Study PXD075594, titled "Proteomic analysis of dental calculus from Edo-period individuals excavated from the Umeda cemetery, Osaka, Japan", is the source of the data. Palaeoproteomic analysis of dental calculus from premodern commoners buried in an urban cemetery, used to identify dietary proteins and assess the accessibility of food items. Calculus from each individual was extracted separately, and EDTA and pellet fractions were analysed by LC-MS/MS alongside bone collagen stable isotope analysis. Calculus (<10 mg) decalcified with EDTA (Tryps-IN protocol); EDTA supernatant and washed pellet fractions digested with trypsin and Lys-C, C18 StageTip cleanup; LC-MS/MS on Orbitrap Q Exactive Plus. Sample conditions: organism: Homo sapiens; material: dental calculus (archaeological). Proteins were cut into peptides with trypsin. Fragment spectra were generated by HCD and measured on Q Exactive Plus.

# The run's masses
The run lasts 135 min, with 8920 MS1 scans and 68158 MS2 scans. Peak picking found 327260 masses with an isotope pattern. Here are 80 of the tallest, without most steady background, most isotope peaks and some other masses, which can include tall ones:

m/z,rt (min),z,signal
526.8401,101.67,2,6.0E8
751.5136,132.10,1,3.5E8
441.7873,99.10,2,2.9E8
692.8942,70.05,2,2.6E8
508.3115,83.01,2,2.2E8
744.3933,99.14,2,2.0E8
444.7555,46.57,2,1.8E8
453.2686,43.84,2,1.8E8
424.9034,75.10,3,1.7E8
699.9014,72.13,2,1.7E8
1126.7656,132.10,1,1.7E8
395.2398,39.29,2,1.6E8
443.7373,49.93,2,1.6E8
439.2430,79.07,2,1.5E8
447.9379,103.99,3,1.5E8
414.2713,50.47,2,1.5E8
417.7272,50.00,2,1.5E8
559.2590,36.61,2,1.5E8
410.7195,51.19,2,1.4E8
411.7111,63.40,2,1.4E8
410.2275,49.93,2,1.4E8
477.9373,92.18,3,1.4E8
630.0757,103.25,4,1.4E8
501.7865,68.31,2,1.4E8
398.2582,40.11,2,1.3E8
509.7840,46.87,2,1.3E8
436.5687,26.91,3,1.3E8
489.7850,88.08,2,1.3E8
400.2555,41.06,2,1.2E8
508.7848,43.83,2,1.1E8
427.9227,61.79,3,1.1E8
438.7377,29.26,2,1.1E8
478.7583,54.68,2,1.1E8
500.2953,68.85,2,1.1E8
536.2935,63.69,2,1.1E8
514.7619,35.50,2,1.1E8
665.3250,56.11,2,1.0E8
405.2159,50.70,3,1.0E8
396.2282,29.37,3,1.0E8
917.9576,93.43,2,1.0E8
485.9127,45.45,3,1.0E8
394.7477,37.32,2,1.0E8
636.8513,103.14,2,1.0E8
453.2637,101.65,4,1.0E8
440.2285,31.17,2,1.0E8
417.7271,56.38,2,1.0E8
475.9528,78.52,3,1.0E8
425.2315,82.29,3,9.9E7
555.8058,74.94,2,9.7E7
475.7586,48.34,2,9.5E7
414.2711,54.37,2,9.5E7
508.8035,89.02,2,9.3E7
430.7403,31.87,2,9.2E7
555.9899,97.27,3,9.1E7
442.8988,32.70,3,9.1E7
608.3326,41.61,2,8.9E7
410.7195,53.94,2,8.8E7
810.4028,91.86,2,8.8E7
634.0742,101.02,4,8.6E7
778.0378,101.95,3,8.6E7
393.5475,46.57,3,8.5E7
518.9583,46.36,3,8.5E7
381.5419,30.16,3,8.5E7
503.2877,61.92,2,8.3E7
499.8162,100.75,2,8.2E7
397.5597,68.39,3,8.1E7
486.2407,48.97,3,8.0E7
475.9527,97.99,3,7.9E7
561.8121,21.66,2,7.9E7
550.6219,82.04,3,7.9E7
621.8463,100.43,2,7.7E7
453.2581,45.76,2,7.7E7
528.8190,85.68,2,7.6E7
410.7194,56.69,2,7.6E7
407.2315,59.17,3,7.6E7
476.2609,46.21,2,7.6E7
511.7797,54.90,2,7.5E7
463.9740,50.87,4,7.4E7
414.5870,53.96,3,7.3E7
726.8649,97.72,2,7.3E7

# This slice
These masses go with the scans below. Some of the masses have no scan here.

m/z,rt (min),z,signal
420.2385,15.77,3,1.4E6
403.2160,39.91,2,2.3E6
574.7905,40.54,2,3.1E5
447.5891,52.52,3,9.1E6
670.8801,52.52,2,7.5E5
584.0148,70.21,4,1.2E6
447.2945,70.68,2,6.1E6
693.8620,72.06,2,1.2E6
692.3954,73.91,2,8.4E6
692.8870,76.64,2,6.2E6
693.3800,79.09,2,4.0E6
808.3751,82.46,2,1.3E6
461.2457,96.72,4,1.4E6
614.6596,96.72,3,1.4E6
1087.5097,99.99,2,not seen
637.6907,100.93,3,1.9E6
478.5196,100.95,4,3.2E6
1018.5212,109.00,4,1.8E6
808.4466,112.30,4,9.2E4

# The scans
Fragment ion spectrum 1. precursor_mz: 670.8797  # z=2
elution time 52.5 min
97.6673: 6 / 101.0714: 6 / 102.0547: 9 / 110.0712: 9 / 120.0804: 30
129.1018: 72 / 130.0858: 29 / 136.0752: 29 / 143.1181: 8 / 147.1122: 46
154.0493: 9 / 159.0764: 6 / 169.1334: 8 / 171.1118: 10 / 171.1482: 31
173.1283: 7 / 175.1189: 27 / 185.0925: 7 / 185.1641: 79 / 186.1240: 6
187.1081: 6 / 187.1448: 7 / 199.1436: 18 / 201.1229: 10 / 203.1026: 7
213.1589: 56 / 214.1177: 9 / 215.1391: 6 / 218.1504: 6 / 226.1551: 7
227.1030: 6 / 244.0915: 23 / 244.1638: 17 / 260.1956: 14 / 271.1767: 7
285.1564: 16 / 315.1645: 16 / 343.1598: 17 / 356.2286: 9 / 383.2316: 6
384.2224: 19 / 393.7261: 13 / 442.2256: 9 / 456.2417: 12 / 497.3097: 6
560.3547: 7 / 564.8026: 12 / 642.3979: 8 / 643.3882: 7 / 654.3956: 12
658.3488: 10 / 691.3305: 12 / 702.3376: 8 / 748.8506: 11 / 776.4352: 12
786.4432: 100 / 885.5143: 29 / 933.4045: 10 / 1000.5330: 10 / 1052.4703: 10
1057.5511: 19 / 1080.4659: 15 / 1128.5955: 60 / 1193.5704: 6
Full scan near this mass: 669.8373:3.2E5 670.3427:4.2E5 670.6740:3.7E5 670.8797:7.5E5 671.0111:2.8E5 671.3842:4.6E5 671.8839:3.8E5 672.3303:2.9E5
Proposed sequence: IVAGDVPESLRGK
Match probability: 0.99
Identified fragments:
97.6673: 6 unassigned / 101.0714: 6 unassigned / 102.0547: 9 immonium E / 110.0712: 9 unassigned / 120.0804: 30 unassigned
129.1018: 72 y1-H2O / 130.0858: 29 y1-NH3 / 136.0752: 29 unassigned / 143.1181: 8 int(VA-CO) / 147.1122: 46 y1
154.0493: 9 unassigned / 159.0764: 6 unassigned / 169.1334: 8 unassigned / 171.1118: 10 int(VA) / 171.1482: 31 unassigned
173.1283: 7 int(SL-CO) / 175.1189: 27 unassigned / 185.0925: 7 unassigned / 185.1641: 79 a2 / 186.1240: 6 y2-H2O
187.1081: 6 y2-NH3 / 187.1448: 7 unassigned / 199.1436: 18 unassigned / 201.1229: 10 int(SL) / 203.1026: 7 unassigned
213.1589: 56 b2 / 214.1177: 9 unassigned / 215.1391: 6 unassigned / 218.1504: 6 unassigned / 226.1551: 7 unassigned
227.1030: 6 int(PE) / 244.0915: 23 int(AGD) / 244.1638: 17 unassigned / 260.1956: 14 unassigned / 271.1767: 7 unassigned
285.1564: 16 unassigned / 315.1645: 16 unassigned / 343.1598: 17 int(VAGD) / 356.2286: 9 unassigned / 383.2316: 6 unassigned
384.2224: 19 unassigned / 393.7261: 13 y7^2+ / 442.2256: 9 unassigned / 456.2417: 12 b5 / 497.3097: 6 unassigned
560.3547: 7 y5 / 564.8026: 12 y11^2+ / 642.3979: 8 unassigned / 643.3882: 7 unassigned / 654.3956: 12 unassigned
658.3488: 10 unassigned / 691.3305: 12 unassigned / 702.3376: 8 unassigned / 748.8506: 11 unassigned / 776.4352: 12 unassigned
786.4432: 100 y7 / 885.5143: 29 y8 / 933.4045: 10 unassigned / 1000.5330: 10 y9 / 1052.4703: 10 unassigned
1057.5511: 19 y10 / 1080.4659: 15 unassigned / 1128.5955: 60 y11 / 1193.5704: 6 unassigned

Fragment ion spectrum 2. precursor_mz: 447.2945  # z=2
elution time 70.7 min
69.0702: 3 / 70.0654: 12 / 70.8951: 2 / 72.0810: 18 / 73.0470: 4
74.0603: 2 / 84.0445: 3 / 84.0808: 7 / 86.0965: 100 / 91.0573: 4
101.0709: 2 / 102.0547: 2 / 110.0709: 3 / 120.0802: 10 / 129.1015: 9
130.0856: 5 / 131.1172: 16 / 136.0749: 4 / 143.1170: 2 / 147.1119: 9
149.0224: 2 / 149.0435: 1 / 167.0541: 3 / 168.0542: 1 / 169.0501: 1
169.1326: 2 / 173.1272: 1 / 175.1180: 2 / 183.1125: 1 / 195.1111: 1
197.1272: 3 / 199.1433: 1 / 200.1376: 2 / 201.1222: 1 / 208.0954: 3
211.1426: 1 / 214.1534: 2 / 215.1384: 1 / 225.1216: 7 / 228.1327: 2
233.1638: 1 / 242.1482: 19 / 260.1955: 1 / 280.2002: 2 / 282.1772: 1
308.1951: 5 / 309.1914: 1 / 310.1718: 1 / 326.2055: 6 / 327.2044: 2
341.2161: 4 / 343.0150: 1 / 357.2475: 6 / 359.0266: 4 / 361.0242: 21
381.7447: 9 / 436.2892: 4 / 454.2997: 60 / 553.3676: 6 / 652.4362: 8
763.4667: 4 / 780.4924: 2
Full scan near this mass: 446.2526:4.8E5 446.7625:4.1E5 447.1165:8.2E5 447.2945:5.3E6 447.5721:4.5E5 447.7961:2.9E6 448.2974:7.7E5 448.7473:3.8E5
Proposed sequence: IQVVPPIK
Match probability: 0.99
Identified fragments:
69.0702: 3 unassigned / 70.0654: 12 immonium P / 70.8951: 2 unassigned / 72.0810: 18 immonium V / 73.0470: 4 unassigned
74.0603: 2 unassigned / 84.0445: 3 immonium Q-NH3 / 84.0808: 7 immonium K-NH3 / 86.0965: 100 immonium L/I / 91.0573: 4 unassigned
101.0709: 2 immonium Q / 102.0547: 2 unassigned / 110.0709: 3 unassigned / 120.0802: 10 unassigned / 129.1015: 9 y1-H2O
130.0856: 5 y1-NH3 / 131.1172: 16 unassigned / 136.0749: 4 unassigned / 143.1170: 2 unassigned / 147.1119: 9 y1
149.0224: 2 unassigned / 149.0435: 1 unassigned / 167.0541: 3 unassigned / 168.0542: 1 unassigned / 169.0501: 1 unassigned
169.1326: 2 int(VP-CO) / 173.1272: 1 unassigned / 175.1180: 2 unassigned / 183.1125: 1 unassigned / 195.1111: 1 int(PP)
197.1272: 3 int(VP) / 199.1433: 1 int(VV) / 200.1376: 2 int(QV-CO) / 201.1222: 1 unassigned / 208.0954: 3 unassigned
211.1426: 1 int(PI) / 214.1534: 2 a2 / 215.1384: 1 unassigned / 225.1216: 7 b2-NH3 / 228.1327: 2 int(QV)
233.1638: 1 unassigned / 242.1482: 19 b2 / 260.1955: 1 y2 / 280.2002: 2 unassigned / 282.1772: 1 unassigned
308.1951: 5 int(PPI) / 309.1914: 1 unassigned / 310.1718: 1 unassigned / 326.2055: 6 unassigned / 327.2044: 2 unassigned
341.2161: 4 b3 / 343.0150: 1 unassigned / 357.2475: 6 y3 / 359.0266: 4 unassigned / 361.0242: 21 unassigned
381.7447: 9 unassigned / 436.2892: 4 y4-H2O / 454.2997: 60 y4 / 553.3676: 6 y5 / 652.4362: 8 y6
763.4667: 4 y7-NH3 / 780.4924: 2 y7

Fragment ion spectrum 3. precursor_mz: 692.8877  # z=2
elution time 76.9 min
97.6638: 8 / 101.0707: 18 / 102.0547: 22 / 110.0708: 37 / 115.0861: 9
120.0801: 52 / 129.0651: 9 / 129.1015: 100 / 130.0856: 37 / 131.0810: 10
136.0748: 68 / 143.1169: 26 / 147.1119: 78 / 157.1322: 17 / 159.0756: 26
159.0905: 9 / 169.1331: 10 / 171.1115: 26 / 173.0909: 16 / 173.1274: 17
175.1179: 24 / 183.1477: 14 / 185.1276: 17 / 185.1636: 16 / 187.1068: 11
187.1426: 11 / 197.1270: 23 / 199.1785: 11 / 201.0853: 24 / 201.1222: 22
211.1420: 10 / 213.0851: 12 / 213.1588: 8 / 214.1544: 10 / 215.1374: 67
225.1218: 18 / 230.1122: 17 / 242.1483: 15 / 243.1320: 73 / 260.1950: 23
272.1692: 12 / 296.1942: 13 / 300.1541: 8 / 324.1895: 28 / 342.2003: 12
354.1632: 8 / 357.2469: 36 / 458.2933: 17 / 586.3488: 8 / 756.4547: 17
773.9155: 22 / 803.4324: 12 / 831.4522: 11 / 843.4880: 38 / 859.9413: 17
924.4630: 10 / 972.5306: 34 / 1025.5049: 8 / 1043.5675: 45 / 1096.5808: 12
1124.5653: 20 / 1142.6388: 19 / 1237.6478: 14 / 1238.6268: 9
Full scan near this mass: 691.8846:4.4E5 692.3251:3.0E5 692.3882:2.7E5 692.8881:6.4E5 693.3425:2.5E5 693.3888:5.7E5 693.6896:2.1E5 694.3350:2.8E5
Proposed sequence: Q(+0.98)LVAESGIQTPIK
Match probability: 0.98
Identified fragments:
97.6638: 8 unassigned / 101.0707: 18 immonium Q / 102.0547: 22 a1 / 110.0708: 37 unassigned / 115.0861: 9 unassigned
120.0801: 52 unassigned / 129.0651: 9 unassigned / 129.1015: 100 y1-H2O / 130.0856: 37 y1-NH3 / 131.0810: 10 unassigned
136.0748: 68 unassigned / 143.1169: 26 unassigned / 147.1119: 78 y1 / 157.1322: 17 unassigned / 159.0756: 26 unassigned
159.0905: 9 unassigned / 169.1331: 10 unassigned / 171.1115: 26 unassigned / 173.0909: 16 unassigned / 173.1274: 17 unassigned
175.1179: 24 unassigned / 183.1477: 14 unassigned / 185.1276: 17 unassigned / 185.1636: 16 unassigned / 187.1068: 11 unassigned
187.1426: 11 unassigned / 197.1270: 23 unassigned / 199.1785: 11 unassigned / 201.0853: 24 unassigned / 201.1222: 22 unassigned
211.1420: 10 unassigned / 213.0851: 12 unassigned / 213.1588: 8 unassigned / 214.1544: 10 unassigned / 215.1374: 67 a2
225.1218: 18 b2-H2O / 230.1122: 17 unassigned / 242.1483: 15 unassigned / 243.1320: 73 b2 / 260.1950: 23 y2
272.1692: 12 unassigned / 296.1942: 13 unassigned / 300.1541: 8 int(VAE) / 324.1895: 28 b3-H2O / 342.2003: 12 b3
354.1632: 8 unassigned / 357.2469: 36 y3 / 458.2933: 17 y4 / 586.3488: 8 y5 / 756.4547: 17 y7
773.9155: 22 unassigned / 803.4324: 12 unassigned / 831.4522: 11 unassigned / 843.4880: 38 y8 / 859.9413: 17 unassigned
924.4630: 10 unassigned / 972.5306: 34 y9 / 1025.5049: 8 unassigned / 1043.5675: 45 y10 / 1096.5808: 12 unassigned
1124.5653: 20 unassigned / 1142.6388: 19 y11 / 1237.6478: 14 unassigned / 1238.6268: 9 unassigned

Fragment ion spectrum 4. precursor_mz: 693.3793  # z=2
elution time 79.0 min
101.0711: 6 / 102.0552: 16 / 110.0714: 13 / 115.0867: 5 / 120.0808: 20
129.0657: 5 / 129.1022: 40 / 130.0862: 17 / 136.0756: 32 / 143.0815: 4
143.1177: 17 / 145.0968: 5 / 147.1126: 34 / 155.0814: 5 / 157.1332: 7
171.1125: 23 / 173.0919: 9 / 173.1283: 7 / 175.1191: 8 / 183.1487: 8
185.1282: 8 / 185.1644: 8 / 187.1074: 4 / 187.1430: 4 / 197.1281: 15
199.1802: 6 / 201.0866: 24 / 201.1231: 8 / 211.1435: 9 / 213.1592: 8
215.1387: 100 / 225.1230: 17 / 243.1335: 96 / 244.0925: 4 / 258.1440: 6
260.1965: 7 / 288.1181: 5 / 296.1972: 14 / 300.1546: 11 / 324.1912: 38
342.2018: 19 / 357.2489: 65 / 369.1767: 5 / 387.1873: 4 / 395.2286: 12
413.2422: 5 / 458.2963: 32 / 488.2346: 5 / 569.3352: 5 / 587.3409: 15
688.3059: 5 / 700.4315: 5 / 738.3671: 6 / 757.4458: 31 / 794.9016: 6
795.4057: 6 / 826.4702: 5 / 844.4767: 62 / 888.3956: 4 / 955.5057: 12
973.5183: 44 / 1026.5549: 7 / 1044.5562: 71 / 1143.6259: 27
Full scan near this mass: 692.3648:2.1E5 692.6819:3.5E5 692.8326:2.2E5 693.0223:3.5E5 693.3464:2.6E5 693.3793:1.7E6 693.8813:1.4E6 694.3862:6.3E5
Compared with scan 3, this peptide measures about 0.98 Da heavier. Recurring here: that scan's b2, b3, y1, y2, y3 and y4. Moved by the same mass: that scan's y5 to 587.34, y7 to 757.45, y8 to 844.48, y9 to 973.52, y10 to 1044.56.
Proposed sequence: Q(+0.98)LVAESGIQ(+0.98)TPIK
Match probability: 0.99
Identified fragments:
101.0711: 6 unassigned / 102.0552: 16 a1 / 110.0714: 13 unassigned / 115.0867: 5 unassigned / 120.0808: 20 unassigned
129.0657: 5 unassigned / 129.1022: 40 y1-H2O / 130.0862: 17 y1-NH3 / 136.0756: 32 unassigned / 143.0815: 4 unassigned
143.1177: 17 int(VA-CO) / 145.0968: 5 unassigned / 147.1126: 34 y1 / 155.0814: 5 unassigned / 157.1332: 7 unassigned
171.1125: 23 int(VA) / 173.0919: 9 int(AE-CO) / 173.1283: 7 unassigned / 175.1191: 8 unassigned / 183.1487: 8 int(PI-CO)
185.1282: 8 unassigned / 185.1644: 8 int(LV-CO) / 187.1074: 4 unassigned / 187.1430: 4 unassigned / 197.1281: 15 unassigned
199.1802: 6 unassigned / 201.0866: 24 int(AE) / 201.1231: 8 unassigned / 211.1435: 9 int(PI) / 213.1592: 8 int(LV)
215.1387: 100 a2 / 225.1230: 17 b2-H2O / 243.1335: 96 b2 / 244.0925: 4 unassigned / 258.1440: 6 int(SGI)
260.1965: 7 y2 / 288.1181: 5 int(AES) / 296.1972: 14 unassigned / 300.1546: 11 int(VAE) / 324.1912: 38 b3-H2O
342.2018: 19 b3 / 357.2489: 65 y3 / 369.1767: 5 unassigned / 387.1873: 4 int(VAES) / 395.2286: 12 b4-H2O
413.2422: 5 b4 / 458.2963: 32 y4 / 488.2346: 5 unassigned / 569.3352: 5 unassigned / 587.3409: 15 y5
688.3059: 5 unassigned / 700.4315: 5 unassigned / 738.3671: 6 unassigned / 757.4458: 31 y7 / 794.9016: 6 unassigned
795.4057: 6 unassigned / 826.4702: 5 y8-H2O / 844.4767: 62 y8 / 888.3956: 4 unassigned / 955.5057: 12 y9-H2O
973.5183: 44 y9 / 1026.5549: 7 y10-H2O / 1044.5562: 71 y10 / 1143.6259: 27 y11

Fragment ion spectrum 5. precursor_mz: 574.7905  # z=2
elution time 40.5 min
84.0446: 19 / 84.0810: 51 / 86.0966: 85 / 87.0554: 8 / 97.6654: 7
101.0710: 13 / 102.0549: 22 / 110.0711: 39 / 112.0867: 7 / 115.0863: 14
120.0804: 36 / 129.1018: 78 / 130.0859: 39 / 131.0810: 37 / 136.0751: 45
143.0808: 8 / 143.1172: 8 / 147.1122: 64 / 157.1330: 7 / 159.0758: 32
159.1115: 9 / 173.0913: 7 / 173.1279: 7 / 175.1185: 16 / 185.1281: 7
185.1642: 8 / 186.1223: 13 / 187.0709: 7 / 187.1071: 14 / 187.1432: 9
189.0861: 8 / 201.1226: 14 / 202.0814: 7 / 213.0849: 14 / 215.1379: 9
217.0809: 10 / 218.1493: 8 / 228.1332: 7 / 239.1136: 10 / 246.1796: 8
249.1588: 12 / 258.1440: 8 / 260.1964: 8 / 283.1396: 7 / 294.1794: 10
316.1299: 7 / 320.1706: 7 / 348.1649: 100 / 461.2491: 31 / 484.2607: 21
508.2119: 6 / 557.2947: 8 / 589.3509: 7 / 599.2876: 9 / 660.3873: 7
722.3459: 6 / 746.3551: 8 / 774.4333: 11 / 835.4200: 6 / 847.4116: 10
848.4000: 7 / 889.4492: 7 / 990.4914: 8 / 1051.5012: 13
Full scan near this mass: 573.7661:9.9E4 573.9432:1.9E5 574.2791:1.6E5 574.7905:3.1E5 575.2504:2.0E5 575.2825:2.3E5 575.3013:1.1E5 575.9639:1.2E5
Proposed sequence: SATDNATELVK
Match probability: 0.99
Identified fragments:
84.0446: 19 immonium E-H2O / 84.0810: 51 immonium K-NH3 / 86.0966: 85 immonium L/I / 87.0554: 8 immonium N / 97.6654: 7 unassigned
101.0710: 13 unassigned / 102.0549: 22 immonium E / 110.0711: 39 unassigned / 112.0867: 7 unassigned / 115.0863: 14 unassigned
120.0804: 36 unassigned / 129.1018: 78 y1-H2O / 130.0859: 39 y1-NH3 / 131.0810: 37 a2 / 136.0751: 45 unassigned
143.0808: 8 unassigned / 143.1172: 8 unassigned / 147.1122: 64 y1 / 157.1330: 7 unassigned / 159.0758: 32 b2
159.1115: 9 unassigned / 173.0913: 7 unassigned / 173.1279: 7 unassigned / 175.1185: 16 unassigned / 185.1281: 7 unassigned
185.1642: 8 unassigned / 186.1223: 13 unassigned / 187.0709: 7 unassigned / 187.1071: 14 unassigned / 187.1432: 9 unassigned
189.0861: 8 unassigned / 201.1226: 14 unassigned / 202.0814: 7 unassigned / 213.0849: 14 unassigned / 215.1379: 9 unassigned
217.0809: 10 unassigned / 218.1493: 8 unassigned / 228.1332: 7 unassigned / 239.1136: 10 unassigned / 246.1796: 8 y2
249.1588: 12 unassigned / 258.1440: 8 unassigned / 260.1964: 8 unassigned / 283.1396: 7 unassigned / 294.1794: 10 unassigned
316.1299: 7 unassigned / 320.1706: 7 unassigned / 348.1649: 100 unassigned / 461.2491: 31 unassigned / 484.2607: 21 unassigned
508.2119: 6 unassigned / 557.2947: 8 unassigned / 589.3509: 7 y5 / 599.2876: 9 unassigned / 660.3873: 7 y6
722.3459: 6 unassigned / 746.3551: 8 unassigned / 774.4333: 11 y7 / 835.4200: 6 unassigned / 847.4116: 10 unassigned
848.4000: 7 unassigned / 889.4492: 7 y8 / 990.4914: 8 y9 / 1051.5012: 13 unassigned

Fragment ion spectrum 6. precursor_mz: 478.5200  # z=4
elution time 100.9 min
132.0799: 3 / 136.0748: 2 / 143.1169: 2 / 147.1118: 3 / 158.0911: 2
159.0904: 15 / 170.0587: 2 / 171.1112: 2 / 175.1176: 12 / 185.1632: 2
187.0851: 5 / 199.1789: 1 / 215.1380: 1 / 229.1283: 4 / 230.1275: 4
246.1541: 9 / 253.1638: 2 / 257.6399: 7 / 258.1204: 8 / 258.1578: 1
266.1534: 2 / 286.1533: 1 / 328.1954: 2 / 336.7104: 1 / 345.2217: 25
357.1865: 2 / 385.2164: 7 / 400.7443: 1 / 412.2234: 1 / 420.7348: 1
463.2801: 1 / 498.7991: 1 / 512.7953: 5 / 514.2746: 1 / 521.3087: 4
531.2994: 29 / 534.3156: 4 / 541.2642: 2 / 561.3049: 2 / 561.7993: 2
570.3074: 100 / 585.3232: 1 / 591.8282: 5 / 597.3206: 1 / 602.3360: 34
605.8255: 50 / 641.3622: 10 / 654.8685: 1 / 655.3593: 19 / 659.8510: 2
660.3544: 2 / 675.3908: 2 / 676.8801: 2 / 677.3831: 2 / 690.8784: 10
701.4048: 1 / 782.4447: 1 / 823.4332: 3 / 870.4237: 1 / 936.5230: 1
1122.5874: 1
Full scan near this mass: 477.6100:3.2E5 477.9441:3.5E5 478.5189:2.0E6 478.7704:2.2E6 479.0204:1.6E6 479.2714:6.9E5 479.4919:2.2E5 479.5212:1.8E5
Proposed sequence: IRVERDALADAVAWVAR
Match probability: 0.99
Identified fragments:
132.0799: 3 unassigned / 136.0748: 2 unassigned / 143.1169: 2 int(AV-CO) / 147.1118: 3 unassigned / 158.0911: 2 y1-NH3
159.0904: 15 immonium W / 170.0587: 2 unassigned / 171.1112: 2 int(AV) / 175.1176: 12 y1 / 185.1632: 2 unassigned
187.0851: 5 unassigned / 199.1789: 1 unassigned / 215.1380: 1 unassigned / 229.1283: 4 y2-NH3 / 230.1275: 4 int(AW-CO)
246.1541: 9 y2 / 253.1638: 2 b2-NH3 / 257.6399: 7 y4-NH3^2+ / 258.1204: 8 int(AW) / 258.1578: 1 int(WV-CO)
266.1534: 2 y4^2+ / 286.1533: 1 int(WV) / 328.1954: 2 y3-NH3 / 336.7104: 1 unassigned / 345.2217: 25 y3
357.1865: 2 int(VAW) / 385.2164: 7 b6^2+ / 400.7443: 1 unassigned / 412.2234: 1 b7-NH3^2+ / 420.7348: 1 b7^2+
463.2801: 1 unassigned / 498.7991: 1 unassigned / 512.7953: 5 b9^2+ / 514.2746: 1 y4-NH3 / 521.3087: 4 unassigned
531.2994: 29 y4 / 534.3156: 4 unassigned / 541.2642: 2 unassigned / 561.3049: 2 b10-H2O^2+ / 561.7993: 2 b10-NH3^2+
570.3074: 100 b10^2+ / 585.3232: 1 unassigned / 591.8282: 5 unassigned / 597.3206: 1 unassigned / 602.3360: 34 y5
605.8255: 50 b11^2+ / 641.3622: 10 unassigned / 654.8685: 1 unassigned / 655.3593: 19 b12^2+ / 659.8510: 2 unassigned
660.3544: 2 unassigned / 675.3908: 2 unassigned / 676.8801: 2 unassigned / 677.3831: 2 unassigned / 690.8784: 10 b13^2+
701.4048: 1 y6 / 782.4447: 1 unassigned / 823.4332: 3 b7-NH3 / 870.4237: 1 unassigned / 936.5230: 1 b8-NH3
1122.5874: 1 b10-NH3

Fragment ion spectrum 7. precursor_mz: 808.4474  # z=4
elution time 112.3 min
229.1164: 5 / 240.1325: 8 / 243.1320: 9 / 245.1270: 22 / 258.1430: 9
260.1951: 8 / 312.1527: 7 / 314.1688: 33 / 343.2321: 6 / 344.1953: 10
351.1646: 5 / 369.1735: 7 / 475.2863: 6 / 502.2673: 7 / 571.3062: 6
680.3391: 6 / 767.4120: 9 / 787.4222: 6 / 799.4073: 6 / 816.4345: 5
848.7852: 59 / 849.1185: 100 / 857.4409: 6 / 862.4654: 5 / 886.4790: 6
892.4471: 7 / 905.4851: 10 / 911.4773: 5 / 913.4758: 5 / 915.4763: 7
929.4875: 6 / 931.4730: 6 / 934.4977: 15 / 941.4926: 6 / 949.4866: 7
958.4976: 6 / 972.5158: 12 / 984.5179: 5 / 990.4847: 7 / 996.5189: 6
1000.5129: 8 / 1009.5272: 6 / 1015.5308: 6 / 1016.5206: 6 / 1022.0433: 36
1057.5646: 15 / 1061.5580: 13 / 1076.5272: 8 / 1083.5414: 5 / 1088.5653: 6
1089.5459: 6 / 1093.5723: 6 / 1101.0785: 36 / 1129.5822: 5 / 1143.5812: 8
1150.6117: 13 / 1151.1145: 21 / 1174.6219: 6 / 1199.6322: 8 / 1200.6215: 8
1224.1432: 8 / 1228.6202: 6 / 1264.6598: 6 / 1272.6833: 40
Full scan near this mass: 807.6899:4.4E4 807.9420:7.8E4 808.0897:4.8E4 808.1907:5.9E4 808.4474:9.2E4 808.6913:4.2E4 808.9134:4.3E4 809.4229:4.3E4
Proposed sequence: LAELSGLPFVSAPNKFEALGGRDAAVAASGALK as its M+3 isotope
Match probability: 0.90
Identified fragments:
229.1164: 5 unassigned / 240.1325: 8 int(LSG-H2O) / 243.1320: 9 int(EL) / 245.1270: 22 int(PF) / 258.1430: 9 int(LSG)
260.1951: 8 y2 / 312.1527: 7 unassigned / 314.1688: 33 b3 / 343.2321: 6 unassigned / 344.1953: 10 int(PFV)
351.1646: 5 unassigned / 369.1735: 7 unassigned / 475.2863: 6 y5 / 502.2673: 7 unassigned / 571.3062: 6 b6
680.3391: 6 unassigned / 767.4120: 9 y24^3+ / 787.4222: 6 unassigned / 799.4073: 6 unassigned / 816.4345: 5 y25^3+
848.7852: 59 y26^3+ / 849.1185: 100 y26^3+ 13C / 857.4409: 6 unassigned / 862.4654: 5 unassigned / 886.4790: 6 y27^3+
892.4471: 7 unassigned / 905.4851: 10 y28^3+ / 911.4773: 5 unassigned / 913.4758: 5 unassigned / 915.4763: 7 unassigned
929.4875: 6 unassigned / 931.4730: 6 unassigned / 934.4977: 15 y29^3+ / 941.4926: 6 unassigned / 949.4866: 7 unassigned
958.4976: 6 unassigned / 972.5158: 12 unassigned / 984.5179: 5 b19-NH3^2+ / 990.4847: 7 unassigned / 996.5189: 6 unassigned
1000.5129: 8 unassigned / 1009.5272: 6 unassigned / 1015.5308: 6 unassigned / 1016.5206: 6 unassigned / 1022.0433: 36 y21^2+
1057.5646: 15 y22^2+ / 1061.5580: 13 unassigned / 1076.5272: 8 unassigned / 1083.5414: 5 unassigned / 1088.5653: 6 unassigned
1089.5459: 6 unassigned / 1093.5723: 6 unassigned / 1101.0785: 36 y23^2+ / 1129.5822: 5 unassigned / 1143.5812: 8 unassigned
1150.6117: 13 y24^2+ / 1151.1145: 21 y24^2+ 13C / 1174.6219: 6 unassigned / 1199.6322: 8 unassigned / 1200.6215: 8 unassigned
1224.1432: 8 y25^2+ / 1228.6202: 6 unassigned / 1264.6598: 6 unassigned / 1272.6833: 40 y26^2+

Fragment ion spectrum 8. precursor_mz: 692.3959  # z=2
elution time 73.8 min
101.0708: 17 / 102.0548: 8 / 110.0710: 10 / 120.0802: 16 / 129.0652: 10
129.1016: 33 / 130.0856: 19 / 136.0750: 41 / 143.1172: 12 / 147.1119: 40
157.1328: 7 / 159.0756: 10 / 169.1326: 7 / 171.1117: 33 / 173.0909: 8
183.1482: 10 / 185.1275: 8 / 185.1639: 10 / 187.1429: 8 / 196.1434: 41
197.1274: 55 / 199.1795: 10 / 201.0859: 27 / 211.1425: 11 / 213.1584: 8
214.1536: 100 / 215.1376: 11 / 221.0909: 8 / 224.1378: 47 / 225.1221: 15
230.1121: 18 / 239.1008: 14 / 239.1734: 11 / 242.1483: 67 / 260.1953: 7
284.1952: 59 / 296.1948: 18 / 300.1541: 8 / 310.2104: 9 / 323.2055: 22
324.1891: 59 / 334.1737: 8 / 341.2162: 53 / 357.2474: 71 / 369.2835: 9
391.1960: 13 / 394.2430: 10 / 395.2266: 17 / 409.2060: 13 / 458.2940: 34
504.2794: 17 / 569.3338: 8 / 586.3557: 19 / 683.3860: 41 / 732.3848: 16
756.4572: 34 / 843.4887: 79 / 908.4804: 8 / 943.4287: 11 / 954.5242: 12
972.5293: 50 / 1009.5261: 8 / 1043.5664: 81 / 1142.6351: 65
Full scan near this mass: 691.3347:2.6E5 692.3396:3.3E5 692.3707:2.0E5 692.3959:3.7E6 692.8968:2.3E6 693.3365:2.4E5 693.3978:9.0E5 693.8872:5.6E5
Compared with scan 3, the neutral mass is about 0.98 Da lighter. Shared peaks include that scan's y3, y4, y5, y7, y8, y9, y10 and y11. Shifted by that mass: that scan's b2 to 242.15, b3 to 341.22.
Proposed sequence: QLVAESGIQTPIK
Match probability: 0.99
Identified fragments:
101.0708: 17 a1 / 102.0548: 8 immonium E / 110.0710: 10 unassigned / 120.0802: 16 unassigned / 129.0652: 10 unassigned
129.1016: 33 y1-H2O / 130.0856: 19 y1-NH3 / 136.0750: 41 unassigned / 143.1172: 12 int(VA-CO) / 147.1119: 40 y1
157.1328: 7 unassigned / 159.0756: 10 unassigned / 169.1326: 7 unassigned / 171.1117: 33 int(VA) / 173.0909: 8 int(AE-CO)
183.1482: 10 int(PI-CO) / 185.1275: 8 unassigned / 185.1639: 10 int(LV-CO) / 187.1429: 8 unassigned / 196.1434: 41 unassigned
197.1274: 55 unassigned / 199.1795: 10 unassigned / 201.0859: 27 int(AE) / 211.1425: 11 int(PI) / 213.1584: 8 int(LV)
214.1536: 100 a2 / 215.1376: 11 unassigned / 221.0909: 8 unassigned / 224.1378: 47 b2-H2O / 225.1221: 15 b2-NH3
230.1121: 18 int(QT) / 239.1008: 14 unassigned / 239.1734: 11 unassigned / 242.1483: 67 b2 / 260.1953: 7 y2
284.1952: 59 int(LVA) / 296.1948: 18 unassigned / 300.1541: 8 int(VAE) / 310.2104: 9 unassigned / 323.2055: 22 b3-H2O
324.1891: 59 b3-NH3 / 334.1737: 8 unassigned / 341.2162: 53 b3 / 357.2474: 71 y3 / 369.2835: 9 unassigned
391.1960: 13 unassigned / 394.2430: 10 b4-H2O / 395.2266: 17 b4-NH3 / 409.2060: 13 unassigned / 458.2940: 34 y4
504.2794: 17 unassigned / 569.3338: 8 unassigned / 586.3557: 19 y5 / 683.3860: 41 precursor-H2O^2+ / 732.3848: 16 unassigned
756.4572: 34 y7 / 843.4887: 79 y8 / 908.4804: 8 b9-H2O / 943.4287: 11 unassigned / 954.5242: 12 y9-H2O
972.5293: 50 y9 / 1009.5261: 8 b10-H2O / 1043.5664: 81 y10 / 1142.6351: 65 y11

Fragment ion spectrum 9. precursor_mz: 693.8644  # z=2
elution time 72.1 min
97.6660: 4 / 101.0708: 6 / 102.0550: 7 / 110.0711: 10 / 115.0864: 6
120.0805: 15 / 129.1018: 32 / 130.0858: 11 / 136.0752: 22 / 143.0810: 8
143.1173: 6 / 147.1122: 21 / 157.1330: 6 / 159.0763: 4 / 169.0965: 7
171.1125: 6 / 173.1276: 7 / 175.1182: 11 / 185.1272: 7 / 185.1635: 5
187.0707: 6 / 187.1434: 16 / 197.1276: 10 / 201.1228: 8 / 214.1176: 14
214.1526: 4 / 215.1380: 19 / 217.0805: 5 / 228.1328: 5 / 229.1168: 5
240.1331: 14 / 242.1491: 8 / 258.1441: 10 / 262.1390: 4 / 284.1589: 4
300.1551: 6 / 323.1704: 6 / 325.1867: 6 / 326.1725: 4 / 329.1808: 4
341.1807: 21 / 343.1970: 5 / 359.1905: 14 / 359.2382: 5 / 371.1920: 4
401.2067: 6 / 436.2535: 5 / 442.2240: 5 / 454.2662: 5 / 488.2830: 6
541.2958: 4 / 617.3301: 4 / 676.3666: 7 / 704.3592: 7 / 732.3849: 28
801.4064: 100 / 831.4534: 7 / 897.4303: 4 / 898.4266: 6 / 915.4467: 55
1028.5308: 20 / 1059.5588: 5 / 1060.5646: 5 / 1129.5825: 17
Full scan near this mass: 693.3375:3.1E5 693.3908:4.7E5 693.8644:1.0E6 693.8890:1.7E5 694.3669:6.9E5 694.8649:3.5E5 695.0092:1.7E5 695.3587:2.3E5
Proposed sequence: unassigned

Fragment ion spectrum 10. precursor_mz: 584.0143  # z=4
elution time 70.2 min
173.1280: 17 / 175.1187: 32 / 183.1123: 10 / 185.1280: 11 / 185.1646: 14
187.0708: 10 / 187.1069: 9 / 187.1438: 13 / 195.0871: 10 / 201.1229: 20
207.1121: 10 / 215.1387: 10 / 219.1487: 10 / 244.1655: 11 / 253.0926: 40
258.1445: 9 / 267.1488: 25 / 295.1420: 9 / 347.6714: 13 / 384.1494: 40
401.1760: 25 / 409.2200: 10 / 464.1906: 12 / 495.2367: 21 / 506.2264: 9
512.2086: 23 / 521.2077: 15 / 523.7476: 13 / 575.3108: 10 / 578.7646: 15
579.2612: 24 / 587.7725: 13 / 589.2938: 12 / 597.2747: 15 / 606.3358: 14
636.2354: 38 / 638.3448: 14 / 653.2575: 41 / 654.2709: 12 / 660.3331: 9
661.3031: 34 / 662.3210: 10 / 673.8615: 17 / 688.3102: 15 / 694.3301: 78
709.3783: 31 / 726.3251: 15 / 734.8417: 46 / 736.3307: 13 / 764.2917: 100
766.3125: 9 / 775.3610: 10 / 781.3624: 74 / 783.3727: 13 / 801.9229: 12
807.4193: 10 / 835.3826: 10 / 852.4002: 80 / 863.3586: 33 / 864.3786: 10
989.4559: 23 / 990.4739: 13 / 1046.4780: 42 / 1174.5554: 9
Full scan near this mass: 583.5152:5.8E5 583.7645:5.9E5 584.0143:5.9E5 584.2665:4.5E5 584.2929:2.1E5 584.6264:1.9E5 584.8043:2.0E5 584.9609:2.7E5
Proposed sequence: DHPGGGDQVFFQGHASPGMYAR as its M+2 isotope
Match probability: 0.99
Identified fragments:
173.1280: 17 unassigned / 175.1187: 32 y1 / 183.1123: 10 unassigned / 185.1280: 11 unassigned / 185.1646: 14 unassigned
187.0708: 10 unassigned / 187.1069: 9 unassigned / 187.1438: 13 unassigned / 195.0871: 10 int(GH) / 201.1229: 20 unassigned
207.1121: 10 unassigned / 215.1387: 10 unassigned / 219.1487: 10 unassigned / 244.1655: 11 unassigned / 253.0926: 40 b2
258.1445: 9 unassigned / 267.1488: 25 int(FF-CO) / 295.1420: 9 int(FF) / 347.6714: 13 y6^2+ / 384.1494: 40 int(PGGGD)
401.1760: 25 unassigned / 409.2200: 10 y3 / 464.1906: 12 b5 / 495.2367: 21 y9^2+ / 506.2264: 9 unassigned
512.2086: 23 int(PGGGDQ) / 521.2077: 15 b6 / 523.7476: 13 y10^2+ / 575.3108: 10 unassigned / 578.7646: 15 y11-H2O^2+
579.2612: 24 b11^2+ / 587.7725: 13 y11^2+ / 589.2938: 12 unassigned / 597.2747: 15 y5 / 606.3358: 14 unassigned
636.2354: 38 b7 / 638.3448: 14 unassigned / 653.2575: 41 unassigned / 654.2709: 12 unassigned / 660.3331: 9 unassigned
661.3031: 34 y12^2+ / 662.3210: 10 unassigned / 673.8615: 17 unassigned / 688.3102: 15 unassigned / 694.3301: 78 y6
709.3783: 31 unassigned / 726.3251: 15 y13-NH3^2+ / 734.8417: 46 y13^2+ / 736.3307: 13 unassigned / 764.2917: 100 b8
766.3125: 9 unassigned / 775.3610: 10 y14-H2O^2+ / 781.3624: 74 y7 / 783.3727: 13 unassigned / 801.9229: 12 unassigned
807.4193: 10 unassigned / 835.3826: 10 y8-NH3 / 852.4002: 80 y8 / 863.3586: 33 b9 / 864.3786: 10 unassigned
989.4559: 23 y9 / 990.4739: 13 unassigned / 1046.4780: 42 y10 / 1174.5554: 9 y11

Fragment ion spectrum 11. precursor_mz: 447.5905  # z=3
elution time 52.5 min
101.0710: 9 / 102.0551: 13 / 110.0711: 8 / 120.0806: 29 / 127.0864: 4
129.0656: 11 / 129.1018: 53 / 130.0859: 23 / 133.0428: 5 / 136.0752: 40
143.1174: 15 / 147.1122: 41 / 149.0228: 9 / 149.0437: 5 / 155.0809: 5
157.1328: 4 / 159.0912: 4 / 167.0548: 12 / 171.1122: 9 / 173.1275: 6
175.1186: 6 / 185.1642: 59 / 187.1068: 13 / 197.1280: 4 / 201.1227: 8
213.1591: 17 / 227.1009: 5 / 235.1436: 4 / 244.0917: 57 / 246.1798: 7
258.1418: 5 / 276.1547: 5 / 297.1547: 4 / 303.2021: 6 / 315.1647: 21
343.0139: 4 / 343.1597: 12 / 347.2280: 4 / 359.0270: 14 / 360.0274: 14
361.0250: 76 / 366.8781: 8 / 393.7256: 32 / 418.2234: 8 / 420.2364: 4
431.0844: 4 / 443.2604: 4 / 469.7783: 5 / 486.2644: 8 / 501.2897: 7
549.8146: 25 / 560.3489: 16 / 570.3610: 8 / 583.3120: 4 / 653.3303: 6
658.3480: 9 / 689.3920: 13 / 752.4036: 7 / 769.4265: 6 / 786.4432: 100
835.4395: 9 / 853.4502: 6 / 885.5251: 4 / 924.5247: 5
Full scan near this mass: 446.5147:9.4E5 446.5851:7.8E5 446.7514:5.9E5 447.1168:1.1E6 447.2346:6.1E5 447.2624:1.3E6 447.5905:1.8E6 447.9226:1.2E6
Same neutral mass as scan 1, at another charge and at about the same time. The peaks in common include scan 1's b2, y1, y5, y7 and y7^2+.
Proposed sequence: IVAGDVPESLRGK
Match probability: 0.99
Identified fragments:
101.0710: 9 unassigned / 102.0551: 13 immonium E / 110.0711: 8 unassigned / 120.0806: 29 unassigned / 127.0864: 4 unassigned
129.0656: 11 unassigned / 129.1018: 53 y1-H2O / 130.0859: 23 y1-NH3 / 133.0428: 5 unassigned / 136.0752: 40 unassigned
143.1174: 15 unassigned / 147.1122: 41 y1 / 149.0228: 9 unassigned / 149.0437: 5 unassigned / 155.0809: 5 unassigned
157.1328: 4 unassigned / 159.0912: 4 unassigned / 167.0548: 12 unassigned / 171.1122: 9 unassigned / 173.1275: 6 unassigned
175.1186: 6 unassigned / 185.1642: 59 a2 / 187.1068: 13 y2-NH3 / 197.1280: 4 unassigned / 201.1227: 8 unassigned
213.1591: 17 b2 / 227.1009: 5 unassigned / 235.1436: 4 unassigned / 244.0917: 57 int(AGD) / 246.1798: 7 unassigned
258.1418: 5 unassigned / 276.1547: 5 unassigned / 297.1547: 4 unassigned / 303.2021: 6 unassigned / 315.1647: 21 unassigned
343.0139: 4 unassigned / 343.1597: 12 int(VAGD) / 347.2280: 4 unassigned / 359.0270: 14 unassigned / 360.0274: 14 unassigned
361.0250: 76 unassigned / 366.8781: 8 unassigned / 393.7256: 32 y7^2+ / 418.2234: 8 unassigned / 420.2364: 4 unassigned
431.0844: 4 unassigned / 443.2604: 4 y8^2+ / 469.7783: 5 unassigned / 486.2644: 8 int(ESLR) / 501.2897: 7 unassigned
549.8146: 25 unassigned / 560.3489: 16 y5 / 570.3610: 8 unassigned / 583.3120: 4 unassigned / 653.3303: 6 unassigned
658.3480: 9 unassigned / 689.3920: 13 y6 / 752.4036: 7 unassigned / 769.4265: 6 unassigned / 786.4432: 100 y7
835.4395: 9 unassigned / 853.4502: 6 unassigned / 885.5251: 4 unassigned / 924.5247: 5 unassigned

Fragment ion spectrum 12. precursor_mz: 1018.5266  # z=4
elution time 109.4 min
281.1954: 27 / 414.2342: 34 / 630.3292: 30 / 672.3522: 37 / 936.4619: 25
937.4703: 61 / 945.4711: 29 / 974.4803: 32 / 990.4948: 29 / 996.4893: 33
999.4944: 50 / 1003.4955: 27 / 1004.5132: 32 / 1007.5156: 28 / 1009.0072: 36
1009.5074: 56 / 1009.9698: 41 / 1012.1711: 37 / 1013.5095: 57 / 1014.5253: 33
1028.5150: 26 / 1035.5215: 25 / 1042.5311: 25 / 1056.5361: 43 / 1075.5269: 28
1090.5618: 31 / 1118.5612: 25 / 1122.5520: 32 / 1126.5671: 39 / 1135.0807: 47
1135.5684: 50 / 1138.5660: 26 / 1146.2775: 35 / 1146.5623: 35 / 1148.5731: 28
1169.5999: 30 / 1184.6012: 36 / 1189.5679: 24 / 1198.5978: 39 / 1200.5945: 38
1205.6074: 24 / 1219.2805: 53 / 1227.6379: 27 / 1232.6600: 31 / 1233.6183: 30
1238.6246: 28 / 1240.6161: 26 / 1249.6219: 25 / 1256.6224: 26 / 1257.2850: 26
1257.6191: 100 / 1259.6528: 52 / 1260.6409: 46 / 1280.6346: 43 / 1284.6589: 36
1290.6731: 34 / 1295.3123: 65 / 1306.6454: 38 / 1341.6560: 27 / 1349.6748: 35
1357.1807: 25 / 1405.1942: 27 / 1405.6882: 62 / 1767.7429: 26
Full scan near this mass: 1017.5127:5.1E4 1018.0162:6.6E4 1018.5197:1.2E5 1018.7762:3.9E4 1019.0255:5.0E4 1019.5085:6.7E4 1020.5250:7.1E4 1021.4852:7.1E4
Proposed sequence: not identified

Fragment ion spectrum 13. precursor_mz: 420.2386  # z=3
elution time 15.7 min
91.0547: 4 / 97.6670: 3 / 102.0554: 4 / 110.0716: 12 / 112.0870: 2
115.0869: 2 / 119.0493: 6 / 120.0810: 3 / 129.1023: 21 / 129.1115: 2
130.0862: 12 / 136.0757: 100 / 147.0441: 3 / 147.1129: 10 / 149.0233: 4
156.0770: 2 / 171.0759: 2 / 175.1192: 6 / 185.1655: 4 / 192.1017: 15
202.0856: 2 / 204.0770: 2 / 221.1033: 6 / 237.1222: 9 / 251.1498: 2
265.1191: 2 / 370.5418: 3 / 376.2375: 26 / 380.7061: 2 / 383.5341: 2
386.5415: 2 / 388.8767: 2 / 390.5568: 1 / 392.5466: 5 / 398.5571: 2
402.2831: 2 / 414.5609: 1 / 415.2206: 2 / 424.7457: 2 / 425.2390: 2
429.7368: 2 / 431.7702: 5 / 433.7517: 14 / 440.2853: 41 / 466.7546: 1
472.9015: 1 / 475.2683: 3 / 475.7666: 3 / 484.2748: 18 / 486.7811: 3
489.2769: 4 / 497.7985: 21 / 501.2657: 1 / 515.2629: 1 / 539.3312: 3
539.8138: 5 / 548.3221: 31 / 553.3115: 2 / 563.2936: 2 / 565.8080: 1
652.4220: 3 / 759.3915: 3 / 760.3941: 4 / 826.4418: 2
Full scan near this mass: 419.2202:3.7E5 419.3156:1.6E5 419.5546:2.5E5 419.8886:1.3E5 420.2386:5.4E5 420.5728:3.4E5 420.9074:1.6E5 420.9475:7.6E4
Proposed sequence: YTDARLHVRK
Match probability: 0.99
Identified fragments:
91.0547: 4 unassigned / 97.6670: 3 unassigned / 102.0554: 4 unassigned / 110.0716: 12 immonium H / 112.0870: 2 immonium R-NH3
115.0869: 2 unassigned / 119.0493: 6 unassigned / 120.0810: 3 unassigned / 129.1023: 21 y1-H2O / 129.1115: 2 unassigned
130.0862: 12 y1-NH3 / 136.0757: 100 immonium Y / 147.0441: 3 unassigned / 147.1129: 10 y1 / 149.0233: 4 unassigned
156.0770: 2 unassigned / 171.0759: 2 unassigned / 175.1192: 6 unassigned / 185.1655: 4 unassigned / 192.1017: 15 unassigned
202.0856: 2 unassigned / 204.0770: 2 unassigned / 221.1033: 6 unassigned / 237.1222: 9 a2 / 251.1498: 2 int(LH)
265.1191: 2 b2 / 370.5418: 3 unassigned / 376.2375: 26 unassigned / 380.7061: 2 unassigned / 383.5341: 2 unassigned
386.5415: 2 unassigned / 388.8767: 2 unassigned / 390.5568: 1 unassigned / 392.5466: 5 unassigned / 398.5571: 2 unassigned
402.2831: 2 y3 / 414.5609: 1 precursor-NH3^3+ / 415.2206: 2 unassigned / 424.7457: 2 unassigned / 425.2390: 2 unassigned
429.7368: 2 unassigned / 431.7702: 5 y7-NH3^2+ / 433.7517: 14 unassigned / 440.2853: 41 y7^2+ / 466.7546: 1 unassigned
472.9015: 1 unassigned / 475.2683: 3 unassigned / 475.7666: 3 unassigned / 484.2748: 18 unassigned / 486.7811: 3 unassigned
489.2769: 4 unassigned / 497.7985: 21 y8^2+ / 501.2657: 1 unassigned / 515.2629: 1 unassigned / 539.3312: 3 unassigned
539.8138: 5 y9-NH3^2+ / 548.3221: 31 y9^2+ / 553.3115: 2 unassigned / 563.2936: 2 unassigned / 565.8080: 1 unassigned
652.4220: 3 y5 / 759.3915: 3 unassigned / 760.3941: 4 unassigned / 826.4418: 2 unassigned

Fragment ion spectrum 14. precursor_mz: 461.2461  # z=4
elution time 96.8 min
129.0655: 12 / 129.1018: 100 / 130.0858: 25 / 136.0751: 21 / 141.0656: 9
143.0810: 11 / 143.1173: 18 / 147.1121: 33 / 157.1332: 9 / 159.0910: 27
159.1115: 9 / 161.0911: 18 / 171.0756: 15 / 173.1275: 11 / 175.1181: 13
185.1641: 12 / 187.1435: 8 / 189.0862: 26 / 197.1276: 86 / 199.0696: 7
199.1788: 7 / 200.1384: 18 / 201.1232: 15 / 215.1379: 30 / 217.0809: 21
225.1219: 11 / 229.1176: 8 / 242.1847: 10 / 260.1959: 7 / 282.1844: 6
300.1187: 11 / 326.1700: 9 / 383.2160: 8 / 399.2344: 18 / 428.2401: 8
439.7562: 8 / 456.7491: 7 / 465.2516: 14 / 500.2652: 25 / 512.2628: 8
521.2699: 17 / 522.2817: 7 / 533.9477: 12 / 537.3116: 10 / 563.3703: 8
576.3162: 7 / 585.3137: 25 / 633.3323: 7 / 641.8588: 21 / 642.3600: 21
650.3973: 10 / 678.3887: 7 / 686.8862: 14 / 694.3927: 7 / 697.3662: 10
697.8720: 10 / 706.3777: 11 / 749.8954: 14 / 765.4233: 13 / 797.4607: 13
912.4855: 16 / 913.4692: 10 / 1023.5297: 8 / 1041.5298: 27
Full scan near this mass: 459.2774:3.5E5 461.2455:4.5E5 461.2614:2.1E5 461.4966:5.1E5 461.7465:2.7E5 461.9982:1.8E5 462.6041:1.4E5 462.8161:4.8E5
Proposed sequence: ELTSELKEN(+0.98)FIRFSK
Match probability: 0.99
Identified fragments:
129.0655: 12 unassigned / 129.1018: 100 y1-H2O / 130.0858: 25 y1-NH3 / 136.0751: 21 unassigned / 141.0656: 9 unassigned
143.0810: 11 unassigned / 143.1173: 18 unassigned / 147.1121: 33 y1 / 157.1332: 9 unassigned / 159.0910: 27 unassigned
159.1115: 9 unassigned / 161.0911: 18 unassigned / 171.0756: 15 unassigned / 173.1275: 11 unassigned / 175.1181: 13 unassigned
185.1641: 12 unassigned / 187.1435: 8 unassigned / 189.0862: 26 unassigned / 197.1276: 86 unassigned / 199.0696: 7 unassigned
199.1788: 7 unassigned / 200.1384: 18 unassigned / 201.1232: 15 unassigned / 215.1379: 30 a2 / 217.0809: 21 unassigned
225.1219: 11 b2-H2O / 229.1176: 8 unassigned / 242.1847: 10 unassigned / 260.1959: 7 unassigned / 282.1844: 6 unassigned
300.1187: 11 unassigned / 326.1700: 9 b3-H2O / 383.2160: 8 unassigned / 399.2344: 18 y6^2+ / 428.2401: 8 y10^3+
439.7562: 8 unassigned / 456.7491: 7 y7^2+ / 465.2516: 14 unassigned / 500.2652: 25 y12^3+ / 512.2628: 8 y8-H2O^2+
521.2699: 17 y8^2+ / 522.2817: 7 unassigned / 533.9477: 12 y13^3+ / 537.3116: 10 y4 / 563.3703: 8 unassigned
576.3162: 7 y9-H2O^2+ / 585.3137: 25 y9^2+ / 633.3323: 7 unassigned / 641.8588: 21 y10^2+ / 642.3600: 21 y10^2+ 13C
650.3973: 10 y5 / 678.3887: 7 unassigned / 686.8862: 14 unassigned / 694.3927: 7 unassigned / 697.3662: 10 y11-H2O^2+
697.8720: 10 y11-NH3^2+ / 706.3777: 11 y11^2+ / 749.8954: 14 y12^2+ / 765.4233: 13 unassigned / 797.4607: 13 y6
912.4855: 16 y7 / 913.4692: 10 unassigned / 1023.5297: 8 y8-H2O / 1041.5298: 27 y8

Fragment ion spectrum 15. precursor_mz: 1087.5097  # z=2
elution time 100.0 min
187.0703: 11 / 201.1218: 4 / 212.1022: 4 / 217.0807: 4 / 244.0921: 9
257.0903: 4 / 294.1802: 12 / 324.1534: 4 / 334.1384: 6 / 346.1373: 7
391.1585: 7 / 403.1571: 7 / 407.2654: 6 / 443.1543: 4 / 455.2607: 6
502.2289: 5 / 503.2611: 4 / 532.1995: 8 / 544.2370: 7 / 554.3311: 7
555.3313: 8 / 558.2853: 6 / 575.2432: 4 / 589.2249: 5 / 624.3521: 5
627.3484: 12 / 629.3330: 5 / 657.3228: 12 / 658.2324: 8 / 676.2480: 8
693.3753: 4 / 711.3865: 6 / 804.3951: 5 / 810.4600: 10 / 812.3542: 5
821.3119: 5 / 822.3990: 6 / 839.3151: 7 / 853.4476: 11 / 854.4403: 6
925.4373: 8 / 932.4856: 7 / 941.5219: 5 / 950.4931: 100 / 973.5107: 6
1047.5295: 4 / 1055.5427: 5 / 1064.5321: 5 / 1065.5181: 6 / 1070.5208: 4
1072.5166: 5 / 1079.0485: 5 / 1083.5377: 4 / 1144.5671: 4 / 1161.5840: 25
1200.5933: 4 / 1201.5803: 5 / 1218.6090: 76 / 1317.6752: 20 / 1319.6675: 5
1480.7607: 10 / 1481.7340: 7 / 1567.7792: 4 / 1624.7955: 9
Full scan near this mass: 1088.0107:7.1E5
Proposed sequence: ESFGEGSYVGPNPPEGYIFK
Match probability: 0.99
Identified fragments:
187.0703: 11 int(GE) / 201.1218: 4 unassigned / 212.1022: 4 int(PN) / 217.0807: 4 b2 / 244.0921: 9 int(GEG)
257.0903: 4 unassigned / 294.1802: 12 y2 / 324.1534: 4 int(PPE) / 334.1384: 6 int(FGE) / 346.1373: 7 b3-H2O
391.1585: 7 int(FGEG) / 403.1571: 7 b4-H2O / 407.2654: 6 y3 / 443.1543: 4 unassigned / 455.2607: 6 unassigned
502.2289: 5 unassigned / 503.2611: 4 unassigned / 532.1995: 8 b5-H2O / 544.2370: 7 int(PPEGY) / 554.3311: 7 unassigned
555.3313: 8 unassigned / 558.2853: 6 unassigned / 575.2432: 4 unassigned / 589.2249: 5 b6-H2O / 624.3521: 5 unassigned
627.3484: 12 y5 / 629.3330: 5 unassigned / 657.3228: 12 int(PPEGYI) / 658.2324: 8 unassigned / 676.2480: 8 b7-H2O
693.3753: 4 unassigned / 711.3865: 6 unassigned / 804.3951: 5 y15-NH3^2+ / 810.4600: 10 unassigned / 812.3542: 5 unassigned
821.3119: 5 unassigned / 822.3990: 6 unassigned / 839.3151: 7 b8-H2O / 853.4476: 11 y7 / 854.4403: 6 unassigned
925.4373: 8 unassigned / 932.4856: 7 y8-H2O / 941.5219: 5 unassigned / 950.4931: 100 y8 / 973.5107: 6 unassigned
1047.5295: 4 y9-NH3 / 1055.5427: 5 unassigned / 1064.5321: 5 y9 / 1065.5181: 6 unassigned / 1070.5208: 4 unassigned
1072.5166: 5 unassigned / 1079.0485: 5 unassigned / 1083.5377: 4 unassigned / 1144.5671: 4 y10-NH3 / 1161.5840: 25 y10
1200.5933: 4 y11-H2O / 1201.5803: 5 y11-NH3 / 1218.6090: 76 y11 / 1317.6752: 20 y12 / 1319.6675: 5 unassigned
1480.7607: 10 y13 / 1481.7340: 7 unassigned / 1567.7792: 4 y14 / 1624.7955: 9 y15

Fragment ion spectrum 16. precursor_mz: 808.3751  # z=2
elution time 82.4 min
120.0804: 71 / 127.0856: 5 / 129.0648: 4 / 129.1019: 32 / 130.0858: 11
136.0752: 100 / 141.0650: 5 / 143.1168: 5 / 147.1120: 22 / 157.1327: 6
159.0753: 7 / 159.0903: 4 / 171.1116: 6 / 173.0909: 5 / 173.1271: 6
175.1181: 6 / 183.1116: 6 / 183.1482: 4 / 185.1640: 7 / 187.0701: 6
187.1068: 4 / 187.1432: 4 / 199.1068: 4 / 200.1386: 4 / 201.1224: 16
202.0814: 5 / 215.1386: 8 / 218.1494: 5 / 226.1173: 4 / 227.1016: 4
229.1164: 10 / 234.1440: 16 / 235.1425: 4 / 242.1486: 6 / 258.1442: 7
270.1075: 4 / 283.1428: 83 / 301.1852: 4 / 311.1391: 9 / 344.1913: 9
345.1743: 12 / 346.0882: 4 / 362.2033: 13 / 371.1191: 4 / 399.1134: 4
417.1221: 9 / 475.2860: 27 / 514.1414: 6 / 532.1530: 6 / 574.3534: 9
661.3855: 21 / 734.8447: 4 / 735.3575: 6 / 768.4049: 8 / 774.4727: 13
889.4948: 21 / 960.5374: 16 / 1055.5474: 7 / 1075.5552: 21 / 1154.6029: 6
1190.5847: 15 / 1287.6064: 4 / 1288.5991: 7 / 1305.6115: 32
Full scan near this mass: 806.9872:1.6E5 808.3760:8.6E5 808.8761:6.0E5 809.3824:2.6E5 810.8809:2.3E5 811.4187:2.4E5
Proposed sequence: FYDDDADLSVIQSK
Match probability: 0.99
Identified fragments:
120.0804: 71 immonium F / 127.0856: 5 unassigned / 129.0648: 4 unassigned / 129.1019: 32 y1-H2O / 130.0858: 11 y1-NH3
136.0752: 100 immonium Y / 141.0650: 5 unassigned / 143.1168: 5 unassigned / 147.1120: 22 y1 / 157.1327: 6 unassigned
159.0753: 7 int(DA-CO) / 159.0903: 4 unassigned / 171.1116: 6 unassigned / 173.0909: 5 unassigned / 173.1271: 6 int(LS-CO)
175.1181: 6 unassigned / 183.1116: 6 int(LS-H2O) / 183.1482: 4 unassigned / 185.1640: 7 unassigned / 187.0701: 6 int(DA)
187.1068: 4 int(SV) / 187.1432: 4 unassigned / 199.1068: 4 unassigned / 200.1386: 4 unassigned / 201.1224: 16 int(LS)
202.0814: 5 unassigned / 215.1386: 8 unassigned / 218.1494: 5 unassigned / 226.1173: 4 unassigned / 227.1016: 4 unassigned
229.1164: 10 int(DL) / 234.1440: 16 y2 / 235.1425: 4 unassigned / 242.1486: 6 int(IQ) / 258.1442: 7 unassigned
270.1075: 4 unassigned / 283.1428: 83 a2 / 301.1852: 4 unassigned / 311.1391: 9 b2 / 344.1913: 9 y3-H2O
345.1743: 12 y3-NH3 / 346.0882: 4 int(DDD) / 362.2033: 13 y3 / 371.1191: 4 unassigned / 399.1134: 4 unassigned
417.1221: 9 int(DDDA) / 475.2860: 27 y4 / 514.1414: 6 unassigned / 532.1530: 6 unassigned / 574.3534: 9 y5
661.3855: 21 y6 / 734.8447: 4 y13^2+ / 735.3575: 6 unassigned / 768.4049: 8 unassigned / 774.4727: 13 y7
889.4948: 21 y8 / 960.5374: 16 y9 / 1055.5474: 7 unassigned / 1075.5552: 21 y10 / 1154.6029: 6 unassigned
1190.5847: 15 y11 / 1287.6064: 4 y12-H2O / 1288.5991: 7 unassigned / 1305.6115: 32 y12

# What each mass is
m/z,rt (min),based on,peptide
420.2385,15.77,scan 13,YTDARLHVRK
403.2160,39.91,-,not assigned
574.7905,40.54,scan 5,SATDNATELVK
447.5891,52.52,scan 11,IVAGDVPESLRGK
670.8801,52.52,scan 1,IVAGDVPESLRGK
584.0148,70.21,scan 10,DHPGGGDQVFFQGHASPGMYAR as its M+2 isotope
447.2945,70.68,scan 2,IQVVPPIK
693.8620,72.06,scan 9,not assigned
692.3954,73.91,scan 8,QLVAESGIQTPIK
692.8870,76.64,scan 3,Q(+0.98)LVAESGIQTPIK
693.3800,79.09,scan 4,Q(+0.98)LVAESGIQ(+0.98)TPIK
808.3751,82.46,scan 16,FYDDDADLSVIQSK
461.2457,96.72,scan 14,ELTSELKEN(+0.98)FIRFSK
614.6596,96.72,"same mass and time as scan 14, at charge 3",ELTSELKEN(+0.98)FIRFSK
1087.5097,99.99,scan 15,ESFGEGSYVGPNPPEGYIFK
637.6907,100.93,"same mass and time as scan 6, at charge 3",IRVERDALADAVAWVAR
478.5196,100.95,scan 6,IRVERDALADAVAWVAR
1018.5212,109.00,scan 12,not assigned
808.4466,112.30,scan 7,LAELSGLPFVSAPNKFEALGGRDAAVAASGALK as its M+3 isotope